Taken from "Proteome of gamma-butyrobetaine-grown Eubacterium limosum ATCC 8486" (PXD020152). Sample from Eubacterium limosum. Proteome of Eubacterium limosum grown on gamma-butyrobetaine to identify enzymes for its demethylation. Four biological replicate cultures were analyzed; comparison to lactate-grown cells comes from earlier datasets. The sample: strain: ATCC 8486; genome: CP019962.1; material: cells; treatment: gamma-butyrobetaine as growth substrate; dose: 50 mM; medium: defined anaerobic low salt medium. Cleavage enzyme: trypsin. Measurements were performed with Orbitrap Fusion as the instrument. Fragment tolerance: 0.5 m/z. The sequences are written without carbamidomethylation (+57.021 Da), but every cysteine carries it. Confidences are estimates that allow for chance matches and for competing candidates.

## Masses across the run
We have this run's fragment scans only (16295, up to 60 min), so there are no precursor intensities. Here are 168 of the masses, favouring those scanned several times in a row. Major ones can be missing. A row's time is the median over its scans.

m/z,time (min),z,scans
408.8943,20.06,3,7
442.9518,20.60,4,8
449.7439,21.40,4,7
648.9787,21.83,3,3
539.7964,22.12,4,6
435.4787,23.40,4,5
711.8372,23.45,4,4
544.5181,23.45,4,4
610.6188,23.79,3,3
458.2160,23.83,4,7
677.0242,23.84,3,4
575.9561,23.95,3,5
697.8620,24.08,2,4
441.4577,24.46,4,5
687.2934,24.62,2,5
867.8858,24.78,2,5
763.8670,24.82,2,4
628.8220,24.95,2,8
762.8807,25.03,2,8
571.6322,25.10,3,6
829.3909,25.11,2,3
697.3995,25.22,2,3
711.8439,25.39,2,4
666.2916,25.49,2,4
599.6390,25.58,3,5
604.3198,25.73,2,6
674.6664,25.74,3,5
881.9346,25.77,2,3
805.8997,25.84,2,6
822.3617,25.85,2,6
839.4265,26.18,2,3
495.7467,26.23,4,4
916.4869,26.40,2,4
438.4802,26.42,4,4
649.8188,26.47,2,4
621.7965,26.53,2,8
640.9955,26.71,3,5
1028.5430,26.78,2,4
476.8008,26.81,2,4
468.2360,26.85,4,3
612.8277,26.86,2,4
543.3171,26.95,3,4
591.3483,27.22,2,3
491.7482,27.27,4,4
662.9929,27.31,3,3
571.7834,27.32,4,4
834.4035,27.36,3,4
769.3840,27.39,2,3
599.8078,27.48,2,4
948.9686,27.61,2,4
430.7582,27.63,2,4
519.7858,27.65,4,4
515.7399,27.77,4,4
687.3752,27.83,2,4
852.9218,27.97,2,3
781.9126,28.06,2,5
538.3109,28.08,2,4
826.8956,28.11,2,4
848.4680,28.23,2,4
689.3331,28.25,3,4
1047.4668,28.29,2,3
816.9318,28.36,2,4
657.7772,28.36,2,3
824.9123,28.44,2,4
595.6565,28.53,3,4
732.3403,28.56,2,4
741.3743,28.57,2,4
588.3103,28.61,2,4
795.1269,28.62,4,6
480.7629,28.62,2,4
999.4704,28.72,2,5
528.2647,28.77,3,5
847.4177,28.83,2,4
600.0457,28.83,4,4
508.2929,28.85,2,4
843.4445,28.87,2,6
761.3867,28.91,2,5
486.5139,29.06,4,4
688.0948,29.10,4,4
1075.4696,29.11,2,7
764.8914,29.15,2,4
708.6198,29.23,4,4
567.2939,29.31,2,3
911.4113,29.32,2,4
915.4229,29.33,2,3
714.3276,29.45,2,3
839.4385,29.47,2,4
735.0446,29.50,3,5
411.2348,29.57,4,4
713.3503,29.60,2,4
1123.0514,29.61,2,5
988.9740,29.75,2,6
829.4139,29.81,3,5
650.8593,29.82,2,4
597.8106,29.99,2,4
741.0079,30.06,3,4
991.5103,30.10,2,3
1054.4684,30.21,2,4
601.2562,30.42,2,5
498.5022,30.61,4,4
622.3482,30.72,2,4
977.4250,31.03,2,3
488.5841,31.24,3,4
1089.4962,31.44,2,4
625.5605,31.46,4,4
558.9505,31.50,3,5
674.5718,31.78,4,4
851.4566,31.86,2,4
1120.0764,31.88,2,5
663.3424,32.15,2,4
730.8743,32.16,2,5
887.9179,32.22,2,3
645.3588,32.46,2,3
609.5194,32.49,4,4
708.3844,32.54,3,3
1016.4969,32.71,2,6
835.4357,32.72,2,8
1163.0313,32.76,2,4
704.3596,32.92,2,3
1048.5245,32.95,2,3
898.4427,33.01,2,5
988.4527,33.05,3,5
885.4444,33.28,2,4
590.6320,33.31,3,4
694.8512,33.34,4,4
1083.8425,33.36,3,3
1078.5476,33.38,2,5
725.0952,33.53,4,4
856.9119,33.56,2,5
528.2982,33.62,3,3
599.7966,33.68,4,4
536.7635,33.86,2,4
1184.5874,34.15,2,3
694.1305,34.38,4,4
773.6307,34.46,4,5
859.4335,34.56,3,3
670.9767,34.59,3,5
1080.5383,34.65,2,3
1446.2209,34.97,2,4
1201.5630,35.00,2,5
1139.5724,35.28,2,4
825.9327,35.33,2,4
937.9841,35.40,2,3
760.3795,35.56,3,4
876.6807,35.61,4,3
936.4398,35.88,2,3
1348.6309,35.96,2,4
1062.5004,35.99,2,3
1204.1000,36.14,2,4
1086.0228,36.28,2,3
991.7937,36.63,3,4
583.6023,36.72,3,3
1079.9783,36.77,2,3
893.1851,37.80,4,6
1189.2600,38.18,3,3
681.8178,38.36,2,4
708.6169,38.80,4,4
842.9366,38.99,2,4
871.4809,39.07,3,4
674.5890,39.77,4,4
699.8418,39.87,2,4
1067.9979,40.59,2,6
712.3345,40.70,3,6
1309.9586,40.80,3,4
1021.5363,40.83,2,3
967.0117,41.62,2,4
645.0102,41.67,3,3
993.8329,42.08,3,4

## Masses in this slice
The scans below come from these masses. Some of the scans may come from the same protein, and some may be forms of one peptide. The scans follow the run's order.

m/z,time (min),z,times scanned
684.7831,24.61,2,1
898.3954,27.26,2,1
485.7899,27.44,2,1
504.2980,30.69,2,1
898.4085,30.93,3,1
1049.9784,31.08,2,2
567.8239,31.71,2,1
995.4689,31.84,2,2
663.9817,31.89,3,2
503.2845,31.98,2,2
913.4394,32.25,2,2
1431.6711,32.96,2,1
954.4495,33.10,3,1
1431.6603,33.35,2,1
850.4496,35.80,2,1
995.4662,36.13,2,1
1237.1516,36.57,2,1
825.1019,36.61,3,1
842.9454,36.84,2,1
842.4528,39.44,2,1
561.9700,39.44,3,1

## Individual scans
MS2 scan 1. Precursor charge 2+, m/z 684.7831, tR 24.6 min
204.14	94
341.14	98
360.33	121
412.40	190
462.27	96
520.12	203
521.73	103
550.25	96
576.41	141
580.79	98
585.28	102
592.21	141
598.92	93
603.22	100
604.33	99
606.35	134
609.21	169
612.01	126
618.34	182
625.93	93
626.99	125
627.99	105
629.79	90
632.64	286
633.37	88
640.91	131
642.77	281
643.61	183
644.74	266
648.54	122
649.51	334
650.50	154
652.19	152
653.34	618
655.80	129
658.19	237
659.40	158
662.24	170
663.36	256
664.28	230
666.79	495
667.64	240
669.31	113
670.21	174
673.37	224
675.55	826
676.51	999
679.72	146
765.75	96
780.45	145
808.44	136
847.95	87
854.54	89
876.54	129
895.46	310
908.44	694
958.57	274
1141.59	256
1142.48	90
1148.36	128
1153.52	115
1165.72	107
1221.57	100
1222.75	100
Peak assignments: 204.14 y2, 360.33 y4, 649.51 y6, 650.50 y6 M+1, 675.55 precursor-H2O++, 780.45 y7, 895.46 y8, 1141.59 y10, 1142.48 y10 M+1, 1165.72 b10
Top hit: INDMDMECGVGK, probability 99%
Protein: DUF4097 domain-containing protein (B2M23_19755, A0AAC9QXZ9)

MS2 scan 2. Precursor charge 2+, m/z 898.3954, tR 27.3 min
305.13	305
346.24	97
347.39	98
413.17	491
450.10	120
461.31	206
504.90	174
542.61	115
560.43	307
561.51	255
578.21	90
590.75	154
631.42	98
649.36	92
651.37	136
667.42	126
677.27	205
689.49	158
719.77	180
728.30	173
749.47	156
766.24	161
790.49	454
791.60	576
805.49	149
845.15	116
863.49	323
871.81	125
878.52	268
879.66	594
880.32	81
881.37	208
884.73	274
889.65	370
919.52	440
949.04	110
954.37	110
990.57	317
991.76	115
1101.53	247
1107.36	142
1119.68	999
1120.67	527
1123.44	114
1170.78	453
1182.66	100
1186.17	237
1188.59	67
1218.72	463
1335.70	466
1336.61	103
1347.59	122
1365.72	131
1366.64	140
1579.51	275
Peak assignments: 413.17 b4-H2O, 461.31 y4, 560.43 y10++, 578.21 b5, 649.36 a6, 677.27 b6, 689.49 y6, 790.49 y7, 805.49 y14++, 889.65 precursor-H2O++, 919.52 y8, 990.57 y9, 991.76 y9 M+1, 1101.53 y10-H2O, 1119.68 y10, 1120.67 y10 M+1, 1188.59 b11-H2O, 1218.72 y11, 1335.70 b12, 1336.61 b12 M+1, 1365.72 y12, 1366.64 y12 M+1
Top hit: EGEDFVEAETVEEANK, probability 99%
Protein: NAD(P)-dependent oxidoreductase (PTZ04_06920, A0ABT5UM28)

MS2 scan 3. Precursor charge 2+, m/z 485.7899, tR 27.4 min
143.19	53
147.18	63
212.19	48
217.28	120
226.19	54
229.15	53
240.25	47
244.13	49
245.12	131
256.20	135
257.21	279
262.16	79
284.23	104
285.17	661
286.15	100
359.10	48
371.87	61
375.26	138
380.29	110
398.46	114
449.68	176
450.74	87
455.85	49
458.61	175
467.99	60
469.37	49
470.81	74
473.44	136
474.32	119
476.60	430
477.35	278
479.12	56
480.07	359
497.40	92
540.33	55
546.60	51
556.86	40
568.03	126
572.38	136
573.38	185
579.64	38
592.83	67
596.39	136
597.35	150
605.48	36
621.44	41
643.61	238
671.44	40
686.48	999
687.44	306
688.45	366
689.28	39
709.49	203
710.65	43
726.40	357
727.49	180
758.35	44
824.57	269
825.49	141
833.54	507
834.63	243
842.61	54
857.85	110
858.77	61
Peak assignments: 147.18 y1, 244.13 y2-H2O, 245.12 y2-NH3, 257.21 a2, 262.16 y2, 285.17 b2, 375.26 y3, 380.29 b3-H2O, 469.37 a4, 474.32 y4, 476.60 precursor-H2O++, 497.40 b4, 573.38 y5, 596.39 b5, 686.48 y6, 687.44 y6 M+1, 709.49 b6, 710.65 b6 M+1, 824.57 b7, 825.49 b7 M+1, 833.54 y7, 834.63 y7 M+1
Top hit: HFLVVLDK, probability 99%
Protein: Prolyl-tRNA editing protein proX (B2M23_17585, A0AAC9QWT7)

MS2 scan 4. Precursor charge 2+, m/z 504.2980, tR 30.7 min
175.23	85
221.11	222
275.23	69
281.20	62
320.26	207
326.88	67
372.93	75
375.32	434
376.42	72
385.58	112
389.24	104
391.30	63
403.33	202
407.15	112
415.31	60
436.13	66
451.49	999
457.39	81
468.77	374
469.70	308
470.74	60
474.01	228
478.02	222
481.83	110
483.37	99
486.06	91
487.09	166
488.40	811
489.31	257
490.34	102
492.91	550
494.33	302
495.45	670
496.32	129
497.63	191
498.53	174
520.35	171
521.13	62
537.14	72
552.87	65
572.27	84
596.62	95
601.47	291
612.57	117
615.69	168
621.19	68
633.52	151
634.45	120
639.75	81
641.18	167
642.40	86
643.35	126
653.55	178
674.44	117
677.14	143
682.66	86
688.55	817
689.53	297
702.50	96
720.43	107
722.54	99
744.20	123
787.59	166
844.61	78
Peak assignments: 175.23 y1, 221.11 b2, 320.26 b3, 375.32 y3, 376.42 y3 M+1, 389.24 b4-H2O, 488.40 y4, 489.31 y4 M+1, 495.45 precursor-H2O++, 520.35 b5, 601.47 y5, 633.52 b6, 688.55 y6, 689.53 y6 M+1, 702.50 b7-H2O, 720.43 b7, 787.59 y7, 844.61 y8
Top hit: YGVSLISIR, probability 99%
Protein: HTH gntR-type domain-containing protein (B2M23_13110, A0AAC9W3L5)

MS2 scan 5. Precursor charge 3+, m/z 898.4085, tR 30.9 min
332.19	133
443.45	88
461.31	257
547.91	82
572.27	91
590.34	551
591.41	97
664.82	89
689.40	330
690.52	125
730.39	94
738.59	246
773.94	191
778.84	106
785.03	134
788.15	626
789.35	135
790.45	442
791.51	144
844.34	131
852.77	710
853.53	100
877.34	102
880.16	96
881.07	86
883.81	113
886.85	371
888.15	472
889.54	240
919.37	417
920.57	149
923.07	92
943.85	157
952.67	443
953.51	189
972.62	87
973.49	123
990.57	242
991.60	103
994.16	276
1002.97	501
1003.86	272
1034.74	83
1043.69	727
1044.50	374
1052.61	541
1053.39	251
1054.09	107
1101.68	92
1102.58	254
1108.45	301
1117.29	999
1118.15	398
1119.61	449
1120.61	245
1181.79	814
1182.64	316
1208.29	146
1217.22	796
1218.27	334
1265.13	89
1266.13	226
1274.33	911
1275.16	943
Compared with scan 2, the neutral mass is about 897.43 Da heavier. Shared peaks include scan 2's y4, y6, y7, y8, y9 and y10.
Peak assignments: 332.19 y3, 461.31 y4, 572.27 y5-H2O, 590.34 y5, 591.41 y5 M+1, 664.82 b12++, 689.40 y6, 690.52 y6 M+1, 738.59 b13++, 788.15 b14++, 790.45 y7, 791.51 y7 M+1, 852.77 b15++, 888.15 b16++, 889.54 y16-H2O++, 919.37 y8, 920.57 y8 M+1, 952.67 b17++, 973.49 y9-NH3, 990.57 y9, 991.60 y9 M+1, 994.16 b18-H2O++, 1002.97 b18++, 1043.69 b19-H2O++ or y18++, 1052.61 b19++, 1102.58 y10-NH3, 1117.29 b20++, 1119.61 y10, 1120.61 y10 M+1, 1181.79 b21++, 1208.29 b22-H2O++, 1217.22 b22++, 1265.13 b23-H2O++, 1274.33 b23++
Top hit: AYLDSGYKEGEDFVEAETVEEANK, probability 99%
Protein: NAD(P)-dependent oxidoreductase (PTZ04_06920, A0ABT5UM28)

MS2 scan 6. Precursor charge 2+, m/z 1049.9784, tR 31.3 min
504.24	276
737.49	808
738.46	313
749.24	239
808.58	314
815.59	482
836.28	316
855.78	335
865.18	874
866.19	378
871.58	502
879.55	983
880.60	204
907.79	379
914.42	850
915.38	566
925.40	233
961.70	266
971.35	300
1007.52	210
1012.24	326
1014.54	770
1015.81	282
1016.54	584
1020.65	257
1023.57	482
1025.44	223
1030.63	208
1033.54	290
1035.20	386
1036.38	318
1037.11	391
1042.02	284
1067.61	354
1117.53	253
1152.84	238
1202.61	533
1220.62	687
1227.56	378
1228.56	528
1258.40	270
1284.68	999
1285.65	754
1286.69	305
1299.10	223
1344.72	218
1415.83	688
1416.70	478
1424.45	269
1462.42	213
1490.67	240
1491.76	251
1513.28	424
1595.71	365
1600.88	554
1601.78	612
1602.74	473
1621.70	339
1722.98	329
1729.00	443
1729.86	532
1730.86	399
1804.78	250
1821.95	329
Peak assignments: 737.49 y6, 738.46 y6 M+1, 808.58 y7, 815.59 b9, 865.18 y17++, 879.55 y8, 880.60 y8 M+1, 971.35 y19++, 1014.54 b11-H2O or y20++, 1067.61 y10, 1202.61 b13-H2O, 1220.62 b13, 1227.56 y11, 1284.68 y12, 1285.65 y12 M+1, 1344.72 b15-H2O, 1415.83 y13, 1416.70 y13 M+1, 1490.67 b16, 1491.76 b16 M+1, 1600.88 y15, 1601.78 y15 M+1, 1621.70 b17, 1722.98 b18, 1729.00 y17, 1729.86 y17 M+1, 1821.95 b19
Top hit: ASIVGAGQMGCGMAAQMTVMK, probability 99%
Protein: NAD(P)-dependent oxidoreductase (PTZ04_06920, A0ABT5UM28)

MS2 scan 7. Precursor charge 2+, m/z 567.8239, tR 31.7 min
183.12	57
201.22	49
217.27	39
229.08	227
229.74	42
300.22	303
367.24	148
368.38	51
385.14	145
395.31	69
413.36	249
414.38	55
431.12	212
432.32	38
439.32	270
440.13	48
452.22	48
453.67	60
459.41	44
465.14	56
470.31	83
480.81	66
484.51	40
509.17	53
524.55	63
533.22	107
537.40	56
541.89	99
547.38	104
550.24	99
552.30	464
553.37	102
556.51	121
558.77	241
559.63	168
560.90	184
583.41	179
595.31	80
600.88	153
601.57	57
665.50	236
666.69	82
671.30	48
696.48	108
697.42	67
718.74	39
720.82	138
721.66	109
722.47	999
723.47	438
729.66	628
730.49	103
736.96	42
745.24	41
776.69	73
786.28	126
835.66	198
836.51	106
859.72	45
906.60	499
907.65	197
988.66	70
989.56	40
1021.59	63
Peak assignments: 201.22 a2, 229.08 b2, 300.22 b3, 395.31 b4-H2O, 413.36 b4, 414.38 b4 M+1, 439.32 y3, 440.13 y3 M+1, 452.22 b5-H2O, 470.31 b5, 552.30 y4, 553.37 y4 M+1, 558.77 precursor-H2O++, 583.41 b6, 665.50 y5, 666.69 y5 M+1, 696.48 b7, 722.47 y6, 723.47 y6 M+1, 835.66 y7, 836.51 y7 M+1, 906.60 y8, 907.65 y8 M+1, 988.66 b9, 989.56 b9 M+1, 1021.59 y9
Top hit: LDALGIIYEK, probability 99%
Protein: Prolyl-tRNA editing protein proX (B2M23_17585, A0AAC9QWT7)

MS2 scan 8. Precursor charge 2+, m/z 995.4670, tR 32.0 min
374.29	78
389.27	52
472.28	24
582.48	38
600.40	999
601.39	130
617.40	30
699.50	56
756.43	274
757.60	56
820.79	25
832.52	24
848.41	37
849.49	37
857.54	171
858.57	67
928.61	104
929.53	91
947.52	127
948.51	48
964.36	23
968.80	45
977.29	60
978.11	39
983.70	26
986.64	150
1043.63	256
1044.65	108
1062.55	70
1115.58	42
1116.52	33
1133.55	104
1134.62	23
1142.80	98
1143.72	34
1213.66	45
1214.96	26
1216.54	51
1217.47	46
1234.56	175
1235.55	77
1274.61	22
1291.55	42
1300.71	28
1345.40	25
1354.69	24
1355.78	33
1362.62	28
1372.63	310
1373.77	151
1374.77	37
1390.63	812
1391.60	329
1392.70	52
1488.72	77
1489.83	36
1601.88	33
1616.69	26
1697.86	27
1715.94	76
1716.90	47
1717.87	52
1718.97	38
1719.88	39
Peak assignments: 374.29 y4, 389.27 b3, 582.48 y6-H2O, 600.40 y6, 601.39 y6 M+1, 617.40 b5, 699.50 y7, 756.43 y8, 757.60 y8 M+1, 848.41 b7, 857.54 y9, 858.57 y9 M+1, 928.61 y10, 947.52 b8, 948.51 b8 M+1, 986.64 precursor-H2O++, 1043.63 y11, 1044.65 y11 M+1, 1062.55 b9, 1115.58 b10-H2O, 1133.55 b10, 1134.62 b10 M+1, 1142.80 y12, 1143.72 y12 M+1, 1213.66 y13, 1216.54 b11-H2O, 1217.47 b11-H2O M+1, 1234.56 b11, 1235.55 b11 M+1, 1274.61 b12-NH3, 1291.55 b12, 1355.78 y14-H2O, 1372.63 b13-H2O, 1373.77 y14, 1374.77 y14 M+1, 1390.63 b13, 1391.60 b13 M+1, 1488.72 y15, 1489.83 y15 M+1, 1601.88 y16, 1616.69 b15, 1715.94 b16, 1716.90 b16 M+1
Top hit: CDIIDCAVDATGVPEVGAK, probability 99%
Protein: NAD(P)-dependent oxidoreductase (PTZ04_06920, A0ABT5UM28)

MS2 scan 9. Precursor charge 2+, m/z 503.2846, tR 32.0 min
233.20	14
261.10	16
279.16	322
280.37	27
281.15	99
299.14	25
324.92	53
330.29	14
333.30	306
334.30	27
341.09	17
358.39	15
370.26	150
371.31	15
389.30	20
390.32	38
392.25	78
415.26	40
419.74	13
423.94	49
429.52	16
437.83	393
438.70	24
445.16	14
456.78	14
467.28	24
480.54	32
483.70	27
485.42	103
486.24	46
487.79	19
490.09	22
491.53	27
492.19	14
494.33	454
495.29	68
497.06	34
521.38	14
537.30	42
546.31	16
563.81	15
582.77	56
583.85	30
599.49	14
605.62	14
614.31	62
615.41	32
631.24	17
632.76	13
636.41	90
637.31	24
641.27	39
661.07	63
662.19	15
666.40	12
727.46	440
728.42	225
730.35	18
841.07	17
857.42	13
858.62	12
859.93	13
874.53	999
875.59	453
Peak assignments: 279.16 y2, 370.26 b3, 371.31 b3 M+1, 392.25 y3, 437.83 b7++, 467.28 b4-H2O, 485.42 b4, 494.33 precursor-H2O++, 614.31 b5, 615.41 b5 M+1, 636.41 y5, 637.31 y5 M+1, 727.46 b6, 728.42 b6 M+1, 874.53 b7, 875.59 b7 M+1
Top hit: KLQDELFI, probability 99%
Protein: NAD(P)-dependent oxidoreductase (PTZ04_06920, A0ABT5UM28)

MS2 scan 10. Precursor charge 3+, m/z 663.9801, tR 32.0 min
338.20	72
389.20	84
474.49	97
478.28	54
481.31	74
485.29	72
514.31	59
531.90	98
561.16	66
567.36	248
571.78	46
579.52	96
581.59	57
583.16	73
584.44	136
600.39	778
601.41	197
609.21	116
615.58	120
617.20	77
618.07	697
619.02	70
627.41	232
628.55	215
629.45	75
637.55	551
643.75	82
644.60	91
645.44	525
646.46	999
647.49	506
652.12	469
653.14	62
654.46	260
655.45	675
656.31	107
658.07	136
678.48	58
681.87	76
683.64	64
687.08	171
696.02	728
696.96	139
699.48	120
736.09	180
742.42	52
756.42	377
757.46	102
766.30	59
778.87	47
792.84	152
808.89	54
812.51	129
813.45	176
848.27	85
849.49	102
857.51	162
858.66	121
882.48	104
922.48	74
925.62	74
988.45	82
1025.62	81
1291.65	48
The same neutral mass as scan 8, in a different charge state and at about the same time. Recurring here: that scan's b3, b5, b7, b12, y6, y7, y8 and y9.
Peak assignments: 389.20 b3, 531.90 b9++, 567.36 b10++, 571.78 y12++, 600.39 y6, 601.41 y6 M+1, 617.20 b5, 618.07 b11++, 637.55 b12-H2O++, 646.46 b12++, 658.07 precursor-H2O+++, 678.48 y14-H2O++, 687.08 b13-H2O++ or y14++, 696.02 b13++, 699.48 y7, 756.42 y8, 757.46 y8 M+1, 808.89 b15++, 848.27 b7, 857.51 y9, 922.48 b18++, 1291.65 b12
Top hit: CDIIDCAVDATGVPEVGAK, probability 90%
Protein: NAD(P)-dependent oxidoreductase (PTZ04_06920, A0ABT5UM28)

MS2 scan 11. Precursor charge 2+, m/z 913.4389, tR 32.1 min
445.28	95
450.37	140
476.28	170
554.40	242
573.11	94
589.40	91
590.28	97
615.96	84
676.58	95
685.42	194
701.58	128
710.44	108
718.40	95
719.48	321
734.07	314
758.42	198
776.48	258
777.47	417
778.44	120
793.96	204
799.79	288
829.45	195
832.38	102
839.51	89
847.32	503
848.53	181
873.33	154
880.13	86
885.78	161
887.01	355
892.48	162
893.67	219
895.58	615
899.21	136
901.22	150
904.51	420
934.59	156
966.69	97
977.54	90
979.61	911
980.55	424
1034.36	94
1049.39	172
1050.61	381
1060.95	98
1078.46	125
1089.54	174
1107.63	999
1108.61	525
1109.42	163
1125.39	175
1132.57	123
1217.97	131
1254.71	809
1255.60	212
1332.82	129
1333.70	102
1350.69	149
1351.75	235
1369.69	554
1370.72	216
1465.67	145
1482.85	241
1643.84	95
Peak assignments: 476.28 y4, 554.40 b5-H2O or y11++, 589.40 y5, 676.58 y6 or y13-H2O++, 685.42 y13++, 719.48 b6, 758.42 b7-H2O, 776.48 b7, 777.47 y7, 778.44 y7 M+1, 829.45 b8-H2O, 847.32 b8, 892.48 y8, 904.51 precursor-H2O++, 934.59 b9, 979.61 y9, 980.55 y9 M+1, 1049.39 b10, 1050.61 y10, 1107.63 y11, 1108.61 y11 M+1, 1132.57 b11-H2O, 1254.71 y12, 1255.60 y12 M+1, 1350.69 b13, 1351.75 y13-H2O, 1369.69 y13, 1370.72 y13 M+1, 1465.67 b14, 1482.85 y14
Top hit: EVDLDFGASDTSIDTLK, probability 99%
Protein: DUF4097 domain-containing protein (B2M23_19755, A0AAC9QXZ9)

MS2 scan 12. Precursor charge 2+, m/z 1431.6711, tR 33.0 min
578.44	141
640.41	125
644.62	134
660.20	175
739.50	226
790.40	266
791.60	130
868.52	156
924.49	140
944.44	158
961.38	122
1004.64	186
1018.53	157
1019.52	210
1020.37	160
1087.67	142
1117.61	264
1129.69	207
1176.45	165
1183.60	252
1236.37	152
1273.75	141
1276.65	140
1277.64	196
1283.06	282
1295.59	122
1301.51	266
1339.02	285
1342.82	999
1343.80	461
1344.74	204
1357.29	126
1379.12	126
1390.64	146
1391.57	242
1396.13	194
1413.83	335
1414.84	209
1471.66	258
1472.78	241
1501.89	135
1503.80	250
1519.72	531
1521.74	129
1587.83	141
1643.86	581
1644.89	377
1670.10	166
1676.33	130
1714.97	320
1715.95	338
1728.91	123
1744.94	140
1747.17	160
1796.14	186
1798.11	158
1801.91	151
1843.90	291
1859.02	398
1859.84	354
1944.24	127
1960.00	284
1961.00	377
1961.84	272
Peak assignments: 640.41 b7, 739.50 b8, 790.40 y6, 1018.53 y8, 1117.61 y9, 1129.69 b12-H2O, 1342.82 y12, 1343.80 y12 M+1, 1390.64 b15, 1471.66 y13, 1472.78 y13 M+1, 1501.89 b16-H2O, 1519.72 b16, 1643.86 y15, 1644.89 y15 M+1, 1714.97 y16, 1715.95 y16 M+1, 1744.94 b19, 1801.91 y17, 1843.90 b20, 1859.02 y18, 1859.84 y18 M+1, 1960.00 y19, 1961.00 y19 M+1
Top hit: LANNAGVVYTGSAGDEPGAVVEMYDYAK via the M+1 peak, probability 90%
Protein: NAD(P)-dependent oxidoreductase (PTZ04_06920, A0ABT5UM28)

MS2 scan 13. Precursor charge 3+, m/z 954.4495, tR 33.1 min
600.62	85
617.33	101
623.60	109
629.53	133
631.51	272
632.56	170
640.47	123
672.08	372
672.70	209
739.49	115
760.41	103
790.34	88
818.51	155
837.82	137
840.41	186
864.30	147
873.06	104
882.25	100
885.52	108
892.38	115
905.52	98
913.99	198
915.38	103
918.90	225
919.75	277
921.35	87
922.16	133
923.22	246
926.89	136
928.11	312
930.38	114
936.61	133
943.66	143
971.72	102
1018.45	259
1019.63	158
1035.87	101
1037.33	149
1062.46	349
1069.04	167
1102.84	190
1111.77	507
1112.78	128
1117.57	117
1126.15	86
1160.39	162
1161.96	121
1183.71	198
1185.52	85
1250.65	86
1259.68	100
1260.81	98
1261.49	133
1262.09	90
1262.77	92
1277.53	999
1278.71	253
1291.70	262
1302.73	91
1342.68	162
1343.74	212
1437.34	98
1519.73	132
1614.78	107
Peak assignments: 629.53 b14-H2O++, 640.47 b7, 672.08 y12++, 739.49 b8, 760.41 b16++, 790.34 y6, 873.06 b19++, 885.52 b9-NH3, 930.38 y18++, 1018.45 y8, 1019.63 y8 M+1, 1062.46 y20++, 1111.77 y21++, 1117.57 y9, 1183.71 b24++, 1342.68 y12, 1519.73 b16
Top hit: LANNAGVVYTGSAGDEPGAVVEMYDYAK, probability 90%
Protein: NAD(P)-dependent oxidoreductase (PTZ04_06920, A0ABT5UM28)

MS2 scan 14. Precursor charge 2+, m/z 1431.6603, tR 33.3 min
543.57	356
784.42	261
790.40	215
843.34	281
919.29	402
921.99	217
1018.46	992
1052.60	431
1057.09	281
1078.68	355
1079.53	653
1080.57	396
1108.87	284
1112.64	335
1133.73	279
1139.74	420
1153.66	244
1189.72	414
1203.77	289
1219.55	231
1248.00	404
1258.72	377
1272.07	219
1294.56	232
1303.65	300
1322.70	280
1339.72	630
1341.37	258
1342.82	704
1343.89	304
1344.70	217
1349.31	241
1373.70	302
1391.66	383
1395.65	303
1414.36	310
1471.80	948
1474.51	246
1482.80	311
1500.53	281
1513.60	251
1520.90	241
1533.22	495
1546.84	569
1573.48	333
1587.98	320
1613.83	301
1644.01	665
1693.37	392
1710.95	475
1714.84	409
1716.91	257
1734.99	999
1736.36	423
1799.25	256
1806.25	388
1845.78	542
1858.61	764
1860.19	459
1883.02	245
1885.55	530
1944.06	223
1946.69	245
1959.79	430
Peak assignments: 790.40 y6, 919.29 y7, 1018.46 y8, 1189.72 y23++, 1219.55 b13, 1339.72 y26++, 1342.82 y12, 1343.89 y12 M+1, 1373.70 b15-H2O, 1391.66 b15, 1471.80 y13, 1520.90 b16, 1644.01 y15, 1714.84 y16, 1858.61 y18, 1944.06 b21, 1959.79 y19
Top hit: LANN[+0.9840]AGVVYTGSAGDEPGAVVEMYDYAK, probability 45%; alternatively LAN[+0.9840]NAGVVYTGSAGDEPGAVVEMYDYAK, probability 40%
These differ only in where the modification sits.
Protein: NAD(P)-dependent oxidoreductase (PTZ04_06920, A0ABT5UM28)

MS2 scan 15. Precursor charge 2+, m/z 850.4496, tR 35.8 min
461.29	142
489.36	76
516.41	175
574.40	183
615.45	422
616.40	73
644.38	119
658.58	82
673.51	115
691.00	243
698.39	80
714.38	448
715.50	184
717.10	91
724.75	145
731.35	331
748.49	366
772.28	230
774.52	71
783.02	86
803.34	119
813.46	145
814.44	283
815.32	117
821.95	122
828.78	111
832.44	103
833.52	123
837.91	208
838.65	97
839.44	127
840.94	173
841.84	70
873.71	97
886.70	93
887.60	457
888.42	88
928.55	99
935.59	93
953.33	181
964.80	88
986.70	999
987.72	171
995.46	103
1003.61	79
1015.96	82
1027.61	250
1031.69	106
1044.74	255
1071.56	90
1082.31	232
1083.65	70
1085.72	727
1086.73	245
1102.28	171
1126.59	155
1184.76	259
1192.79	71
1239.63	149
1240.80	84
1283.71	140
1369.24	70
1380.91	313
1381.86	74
Peak assignments: 461.29 y4, 516.41 b5, 574.40 y5, 615.45 b6, 616.40 b6 M+1, 673.51 y6, 691.00 y13++, 714.38 b7, 715.50 b7 M+1, 748.49 y14++, 813.46 b8, 887.60 y8, 888.42 y8 M+1, 928.55 b9, 986.70 y9, 987.72 y9 M+1, 1027.61 b10, 1085.72 y10, 1086.73 y10 M+1, 1126.59 b11, 1184.76 y11, 1239.63 b12, 1240.80 b12 M+1, 1283.71 y12, 1380.91 y13, 1381.86 y13 M+1
Top hit: GM[+15.9949]DPVVVVDVVLENAK, probability 99%
Protein: NAD(P)-dependent oxidoreductase (PTZ04_06920, A0ABT5UM28)

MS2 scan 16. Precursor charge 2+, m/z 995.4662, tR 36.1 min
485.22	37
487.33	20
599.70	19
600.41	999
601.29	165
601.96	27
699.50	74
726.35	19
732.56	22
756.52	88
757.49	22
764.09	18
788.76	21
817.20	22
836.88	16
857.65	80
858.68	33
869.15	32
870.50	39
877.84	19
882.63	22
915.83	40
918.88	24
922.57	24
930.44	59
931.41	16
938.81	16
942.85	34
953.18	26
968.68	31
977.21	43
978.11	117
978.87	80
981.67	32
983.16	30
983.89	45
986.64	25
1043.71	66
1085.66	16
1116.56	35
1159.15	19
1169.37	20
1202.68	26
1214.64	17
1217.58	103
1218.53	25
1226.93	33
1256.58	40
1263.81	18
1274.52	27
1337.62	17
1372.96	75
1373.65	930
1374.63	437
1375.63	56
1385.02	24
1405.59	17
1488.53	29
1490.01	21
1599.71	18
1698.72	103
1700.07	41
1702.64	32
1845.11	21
Same neutral mass as scan 10, at another charge, but 4 min later. Shared peaks include scan 10's y6, y7, y8 and y9.
Peak assignments: 600.41 y6, 601.29 y6 M+1, 699.50 y7, 756.52 y8, 757.49 y8 M+1, 857.65 y9, 858.68 y9 M+1, 915.83 y18++, 986.64 precursor-H2O++, 1043.71 y11, 1217.58 b11-NH3, 1218.53 b11-NH3 M+1, 1373.65 y14, 1374.63 y14 M+1, 1698.72 b16-NH3
Top hit: CDIIDCAVDATGVPEVGAK, probability 90%
Protein: NAD(P)-dependent oxidoreductase (PTZ04_06920, A0ABT5UM28)

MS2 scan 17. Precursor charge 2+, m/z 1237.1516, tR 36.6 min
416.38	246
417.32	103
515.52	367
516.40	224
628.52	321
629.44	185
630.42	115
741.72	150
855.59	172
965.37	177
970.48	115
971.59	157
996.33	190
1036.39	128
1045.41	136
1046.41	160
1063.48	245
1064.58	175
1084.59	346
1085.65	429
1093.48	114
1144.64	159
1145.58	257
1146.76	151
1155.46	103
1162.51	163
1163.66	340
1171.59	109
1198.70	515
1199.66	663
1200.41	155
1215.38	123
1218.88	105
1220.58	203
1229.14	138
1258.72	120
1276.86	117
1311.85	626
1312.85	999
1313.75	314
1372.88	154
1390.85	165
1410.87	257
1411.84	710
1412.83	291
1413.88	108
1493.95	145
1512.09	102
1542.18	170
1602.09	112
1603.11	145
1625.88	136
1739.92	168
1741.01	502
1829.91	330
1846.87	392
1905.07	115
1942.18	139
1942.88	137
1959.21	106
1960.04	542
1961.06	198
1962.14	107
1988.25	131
Peak assignments: 416.38 y3, 515.52 y4, 628.52 y5, 741.72 y6, 855.59 y7, 1063.48 b10, 1064.58 b10 M+1, 1084.59 y9, 1144.64 b11-H2O, 1162.51 b11, 1198.70 y10, 1311.85 y11, 1410.87 y12, 1739.92 y15
Top hit: AGEVITYDDVVLNNDNLIVQLR, probability 99%
Protein: NAD(P)-dependent oxidoreductase (PTZ04_06920, A0ABT5UM28)

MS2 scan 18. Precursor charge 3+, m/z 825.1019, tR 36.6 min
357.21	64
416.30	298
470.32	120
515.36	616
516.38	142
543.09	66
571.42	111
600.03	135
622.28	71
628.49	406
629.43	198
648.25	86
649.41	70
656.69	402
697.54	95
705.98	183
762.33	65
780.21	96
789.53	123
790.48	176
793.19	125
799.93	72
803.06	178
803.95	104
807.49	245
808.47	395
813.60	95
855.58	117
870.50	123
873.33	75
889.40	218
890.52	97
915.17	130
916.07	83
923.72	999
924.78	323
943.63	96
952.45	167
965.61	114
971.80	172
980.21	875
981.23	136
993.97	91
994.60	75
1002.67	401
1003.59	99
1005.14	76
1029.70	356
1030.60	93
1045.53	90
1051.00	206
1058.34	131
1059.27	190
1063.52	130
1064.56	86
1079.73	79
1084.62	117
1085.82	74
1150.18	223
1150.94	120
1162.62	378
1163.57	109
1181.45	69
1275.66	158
Same neutral mass as scan 17, in a different charge state and at about the same time. Shared peaks include that scan's b10, b11, y3, y4, y5, y7 and y9.
Peak assignments: 357.21 b4, 416.30 y3, 470.32 b5, 515.36 y4, 516.38 y4 M+1, 543.09 y9++, 571.42 b6, 600.03 y10++, 628.49 y5, 629.43 y5 M+1, 656.69 y11++, 705.98 y12++, 855.58 y7, 870.50 y15++, 923.72 b17++, 980.21 b18++, 1002.67 y17++, 1029.70 b19++, 1045.53 b10-H2O, 1059.27 y18++, 1063.52 b10, 1064.56 b10 M+1, 1084.62 y9, 1085.82 y9 M+1, 1150.18 b21++, 1162.62 b11, 1163.57 b11 M+1, 1275.66 b12
Top hit: AGEVITYDDVVLNNDNLIVQLR, probability 99%
Protein: NAD(P)-dependent oxidoreductase (PTZ04_06920, A0ABT5UM28)

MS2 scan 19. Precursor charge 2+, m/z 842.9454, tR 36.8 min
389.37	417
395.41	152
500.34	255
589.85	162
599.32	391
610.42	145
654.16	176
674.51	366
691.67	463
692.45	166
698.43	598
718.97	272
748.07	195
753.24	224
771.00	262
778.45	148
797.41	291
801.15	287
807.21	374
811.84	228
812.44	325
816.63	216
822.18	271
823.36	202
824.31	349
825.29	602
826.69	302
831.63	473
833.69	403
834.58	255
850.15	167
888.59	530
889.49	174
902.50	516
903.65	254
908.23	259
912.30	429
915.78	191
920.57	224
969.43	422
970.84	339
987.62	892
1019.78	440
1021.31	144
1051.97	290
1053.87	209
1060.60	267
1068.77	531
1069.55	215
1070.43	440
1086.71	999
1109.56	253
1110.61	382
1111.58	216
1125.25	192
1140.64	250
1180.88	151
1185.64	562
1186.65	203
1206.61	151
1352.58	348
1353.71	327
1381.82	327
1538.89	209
Peak assignments: 500.34 b5, 599.32 b6, 674.51 y6, 691.67 y13++, 698.43 b7, 797.41 b8, 833.69 precursor-H2O++, 888.59 y8, 889.49 y8 M+1, 912.30 b9, 987.62 y9, 1086.71 y10, 1110.61 b11, 1111.58 b11 M+1, 1185.64 y11, 1186.65 y11 M+1, 1352.58 b13, 1353.71 b13 M+1, 1381.82 y13, 1538.89 b15
Top hit: GMDPVVVVDVVLEN[+0.9840]AK, probability 90%
Protein: NAD(P)-dependent oxidoreductase (PTZ04_06920, A0ABT5UM28)

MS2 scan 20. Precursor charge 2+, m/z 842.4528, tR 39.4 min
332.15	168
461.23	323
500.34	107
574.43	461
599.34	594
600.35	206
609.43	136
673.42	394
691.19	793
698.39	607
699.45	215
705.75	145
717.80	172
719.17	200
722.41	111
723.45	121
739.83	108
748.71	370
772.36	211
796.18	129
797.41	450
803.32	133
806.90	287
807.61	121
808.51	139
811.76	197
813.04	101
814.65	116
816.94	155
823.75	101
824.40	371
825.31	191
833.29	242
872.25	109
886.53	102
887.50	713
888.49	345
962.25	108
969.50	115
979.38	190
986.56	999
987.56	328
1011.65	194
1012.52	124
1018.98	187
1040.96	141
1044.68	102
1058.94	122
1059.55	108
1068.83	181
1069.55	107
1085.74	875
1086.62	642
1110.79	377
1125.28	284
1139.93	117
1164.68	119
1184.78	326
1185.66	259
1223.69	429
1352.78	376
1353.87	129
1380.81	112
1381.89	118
Against scan 19, this peptide measures about 0.99 Da lighter. Shared peaks include that scan's b5, b6, b7, b8, b13 and y13++.
Peak assignments: 332.15 y3, 461.23 y4, 500.34 b5, 574.43 y5, 599.34 b6, 600.35 b6 M+1, 673.42 y6, 691.19 y13++, 698.39 b7, 699.45 b7 M+1, 748.71 y14++, 772.36 y7, 797.41 b8, 887.50 y8, 888.49 y8 M+1, 986.56 y9, 987.56 y9 M+1, 1011.65 b10, 1012.52 b10 M+1, 1085.74 y10, 1086.62 y10 M+1, 1184.78 y11, 1185.66 y11 M+1, 1223.69 b12, 1352.78 b13, 1353.87 b13 M+1, 1380.81 y13, 1381.89 y13 M+1
Top hit: GMDPVVVVDVVLENAK, probability 99%
Protein: NAD(P)-dependent oxidoreductase (PTZ04_06920, A0ABT5UM28)

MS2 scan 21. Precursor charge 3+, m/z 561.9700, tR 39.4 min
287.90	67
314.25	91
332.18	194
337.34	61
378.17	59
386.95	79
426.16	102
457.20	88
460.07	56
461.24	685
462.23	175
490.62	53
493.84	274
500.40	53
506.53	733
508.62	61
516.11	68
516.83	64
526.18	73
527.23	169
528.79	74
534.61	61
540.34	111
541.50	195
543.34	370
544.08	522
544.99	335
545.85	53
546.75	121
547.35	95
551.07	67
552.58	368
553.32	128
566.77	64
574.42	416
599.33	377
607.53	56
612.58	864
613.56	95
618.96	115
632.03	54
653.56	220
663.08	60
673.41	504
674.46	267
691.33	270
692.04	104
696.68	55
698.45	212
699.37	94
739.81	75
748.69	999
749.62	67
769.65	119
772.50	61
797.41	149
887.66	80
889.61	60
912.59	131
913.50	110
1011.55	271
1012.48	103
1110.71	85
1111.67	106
Same neutral mass as scan 20, in a different charge state and at about the same time. The peaks in common include that scan's y3, y4, y5, y6, y7, y8, y13++ and y14++.
Peak assignments: 287.90 y5++, 314.25 y3-H2O, 332.18 y3, 337.34 y6++, 386.95 y7++, 457.20 b9++, 461.24 y4, 462.23 y4 M+1, 493.84 y9++, 506.53 b10++, 543.34 y10++, 574.42 y5, 599.33 b6, 612.58 b12++, 673.41 y6, 674.46 y6 M+1, 691.33 y13++, 698.45 b7, 699.37 b7 M+1, 748.69 y14++, 769.65 b15++, 772.50 y7, 797.41 b8, 887.66 y8, 912.59 b9, 1011.55 b10, 1012.48 b10 M+1, 1110.71 b11
Top hit: GMDPVVVVDVVLENAK, probability 99%
Protein: NAD(P)-dependent oxidoreductase (PTZ04_06920, A0ABT5UM28)

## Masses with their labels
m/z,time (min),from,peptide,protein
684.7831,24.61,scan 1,INDMDMECGVGK,DUF4097 domain-containing protein (A0AAC9QXZ9)
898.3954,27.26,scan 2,EGEDFVEAETVEEANK,NAD(P)-dependent oxidoreductase (A0ABT5UM28)
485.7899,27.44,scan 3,HFLVVLDK,Prolyl-tRNA editing protein proX (A0AAC9QWT7)
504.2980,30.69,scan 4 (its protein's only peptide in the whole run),YGVSLISIR,HTH gntR-type domain-containing protein (A0AAC9W3L5) (rests on one peptide)
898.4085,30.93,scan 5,AYLDSGYKEGEDFVEAETVEEANK,NAD(P)-dependent oxidoreductase (A0ABT5UM28)
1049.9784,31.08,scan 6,ASIVGAGQMGCGMAAQMTVMK,NAD(P)-dependent oxidoreductase (A0ABT5UM28)
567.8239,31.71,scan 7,LDALGIIYEK,Prolyl-tRNA editing protein proX (A0AAC9QWT7)
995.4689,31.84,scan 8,CDIIDCAVDATGVPEVGAK,NAD(P)-dependent oxidoreductase (A0ABT5UM28)
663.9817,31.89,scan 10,CDIIDCAVDATGVPEVGAK,NAD(P)-dependent oxidoreductase (A0ABT5UM28)
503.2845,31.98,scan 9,KLQDELFI,NAD(P)-dependent oxidoreductase (A0ABT5UM28)
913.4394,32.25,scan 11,EVDLDFGASDTSIDTLK,DUF4097 domain-containing protein (A0AAC9QXZ9)
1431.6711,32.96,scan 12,LANNAGVVYTGSAGDEPGAVVEMYDYAK via the M+1 peak,NAD(P)-dependent oxidoreductase (A0ABT5UM28)
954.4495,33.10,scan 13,LANNAGVVYTGSAGDEPGAVVEMYDYAK,NAD(P)-dependent oxidoreductase (A0ABT5UM28)
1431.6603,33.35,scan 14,LANN[+0.9840]AGVVYTGSAGDEPGAVVEMYDYAK (site uncertain),NAD(P)-dependent oxidoreductase (A0ABT5UM28)
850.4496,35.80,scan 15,GM[+15.9949]DPVVVVDVVLENAK,NAD(P)-dependent oxidoreductase (A0ABT5UM28)
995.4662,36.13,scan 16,CDIIDCAVDATGVPEVGAK,NAD(P)-dependent oxidoreductase (A0ABT5UM28)
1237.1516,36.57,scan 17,AGEVITYDDVVLNNDNLIVQLR,NAD(P)-dependent oxidoreductase (A0ABT5UM28)
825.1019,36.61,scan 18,AGEVITYDDVVLNNDNLIVQLR,NAD(P)-dependent oxidoreductase (A0ABT5UM28)
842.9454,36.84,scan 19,GMDPVVVVDVVLEN[+0.9840]AK,NAD(P)-dependent oxidoreductase (A0ABT5UM28)
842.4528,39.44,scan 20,GMDPVVVVDVVLENAK,NAD(P)-dependent oxidoreductase (A0ABT5UM28)
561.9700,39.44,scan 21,GMDPVVVVDVVLENAK,NAD(P)-dependent oxidoreductase (A0ABT5UM28)

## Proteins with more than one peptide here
- Scans 1 and 11: 2 peptides of DUF4097 domain-containing protein (B2M23_19755, A0AAC9QXZ9). These scans cover residues 138-154 and 193-204 of its 281 residues.
- Scans 2, 5, 6, 8, 9, 10, 12, 13, 14, 15, 16, 17, 18, 19, 20 and 21: 8 peptides of NAD(P)-dependent oxidoreductase (PTZ04_06920, A0ABT5UM28). These scans cover residues 20-56, 58-81, 100-118, 148-175 and 404-433 of its 433 residues.
- Scans 3 and 7: 2 peptides of Prolyl-tRNA editing protein proX (B2M23_17585, A0AAC9QWT7). These scans cover residues 10-19 and 56-63 of its 161 residues.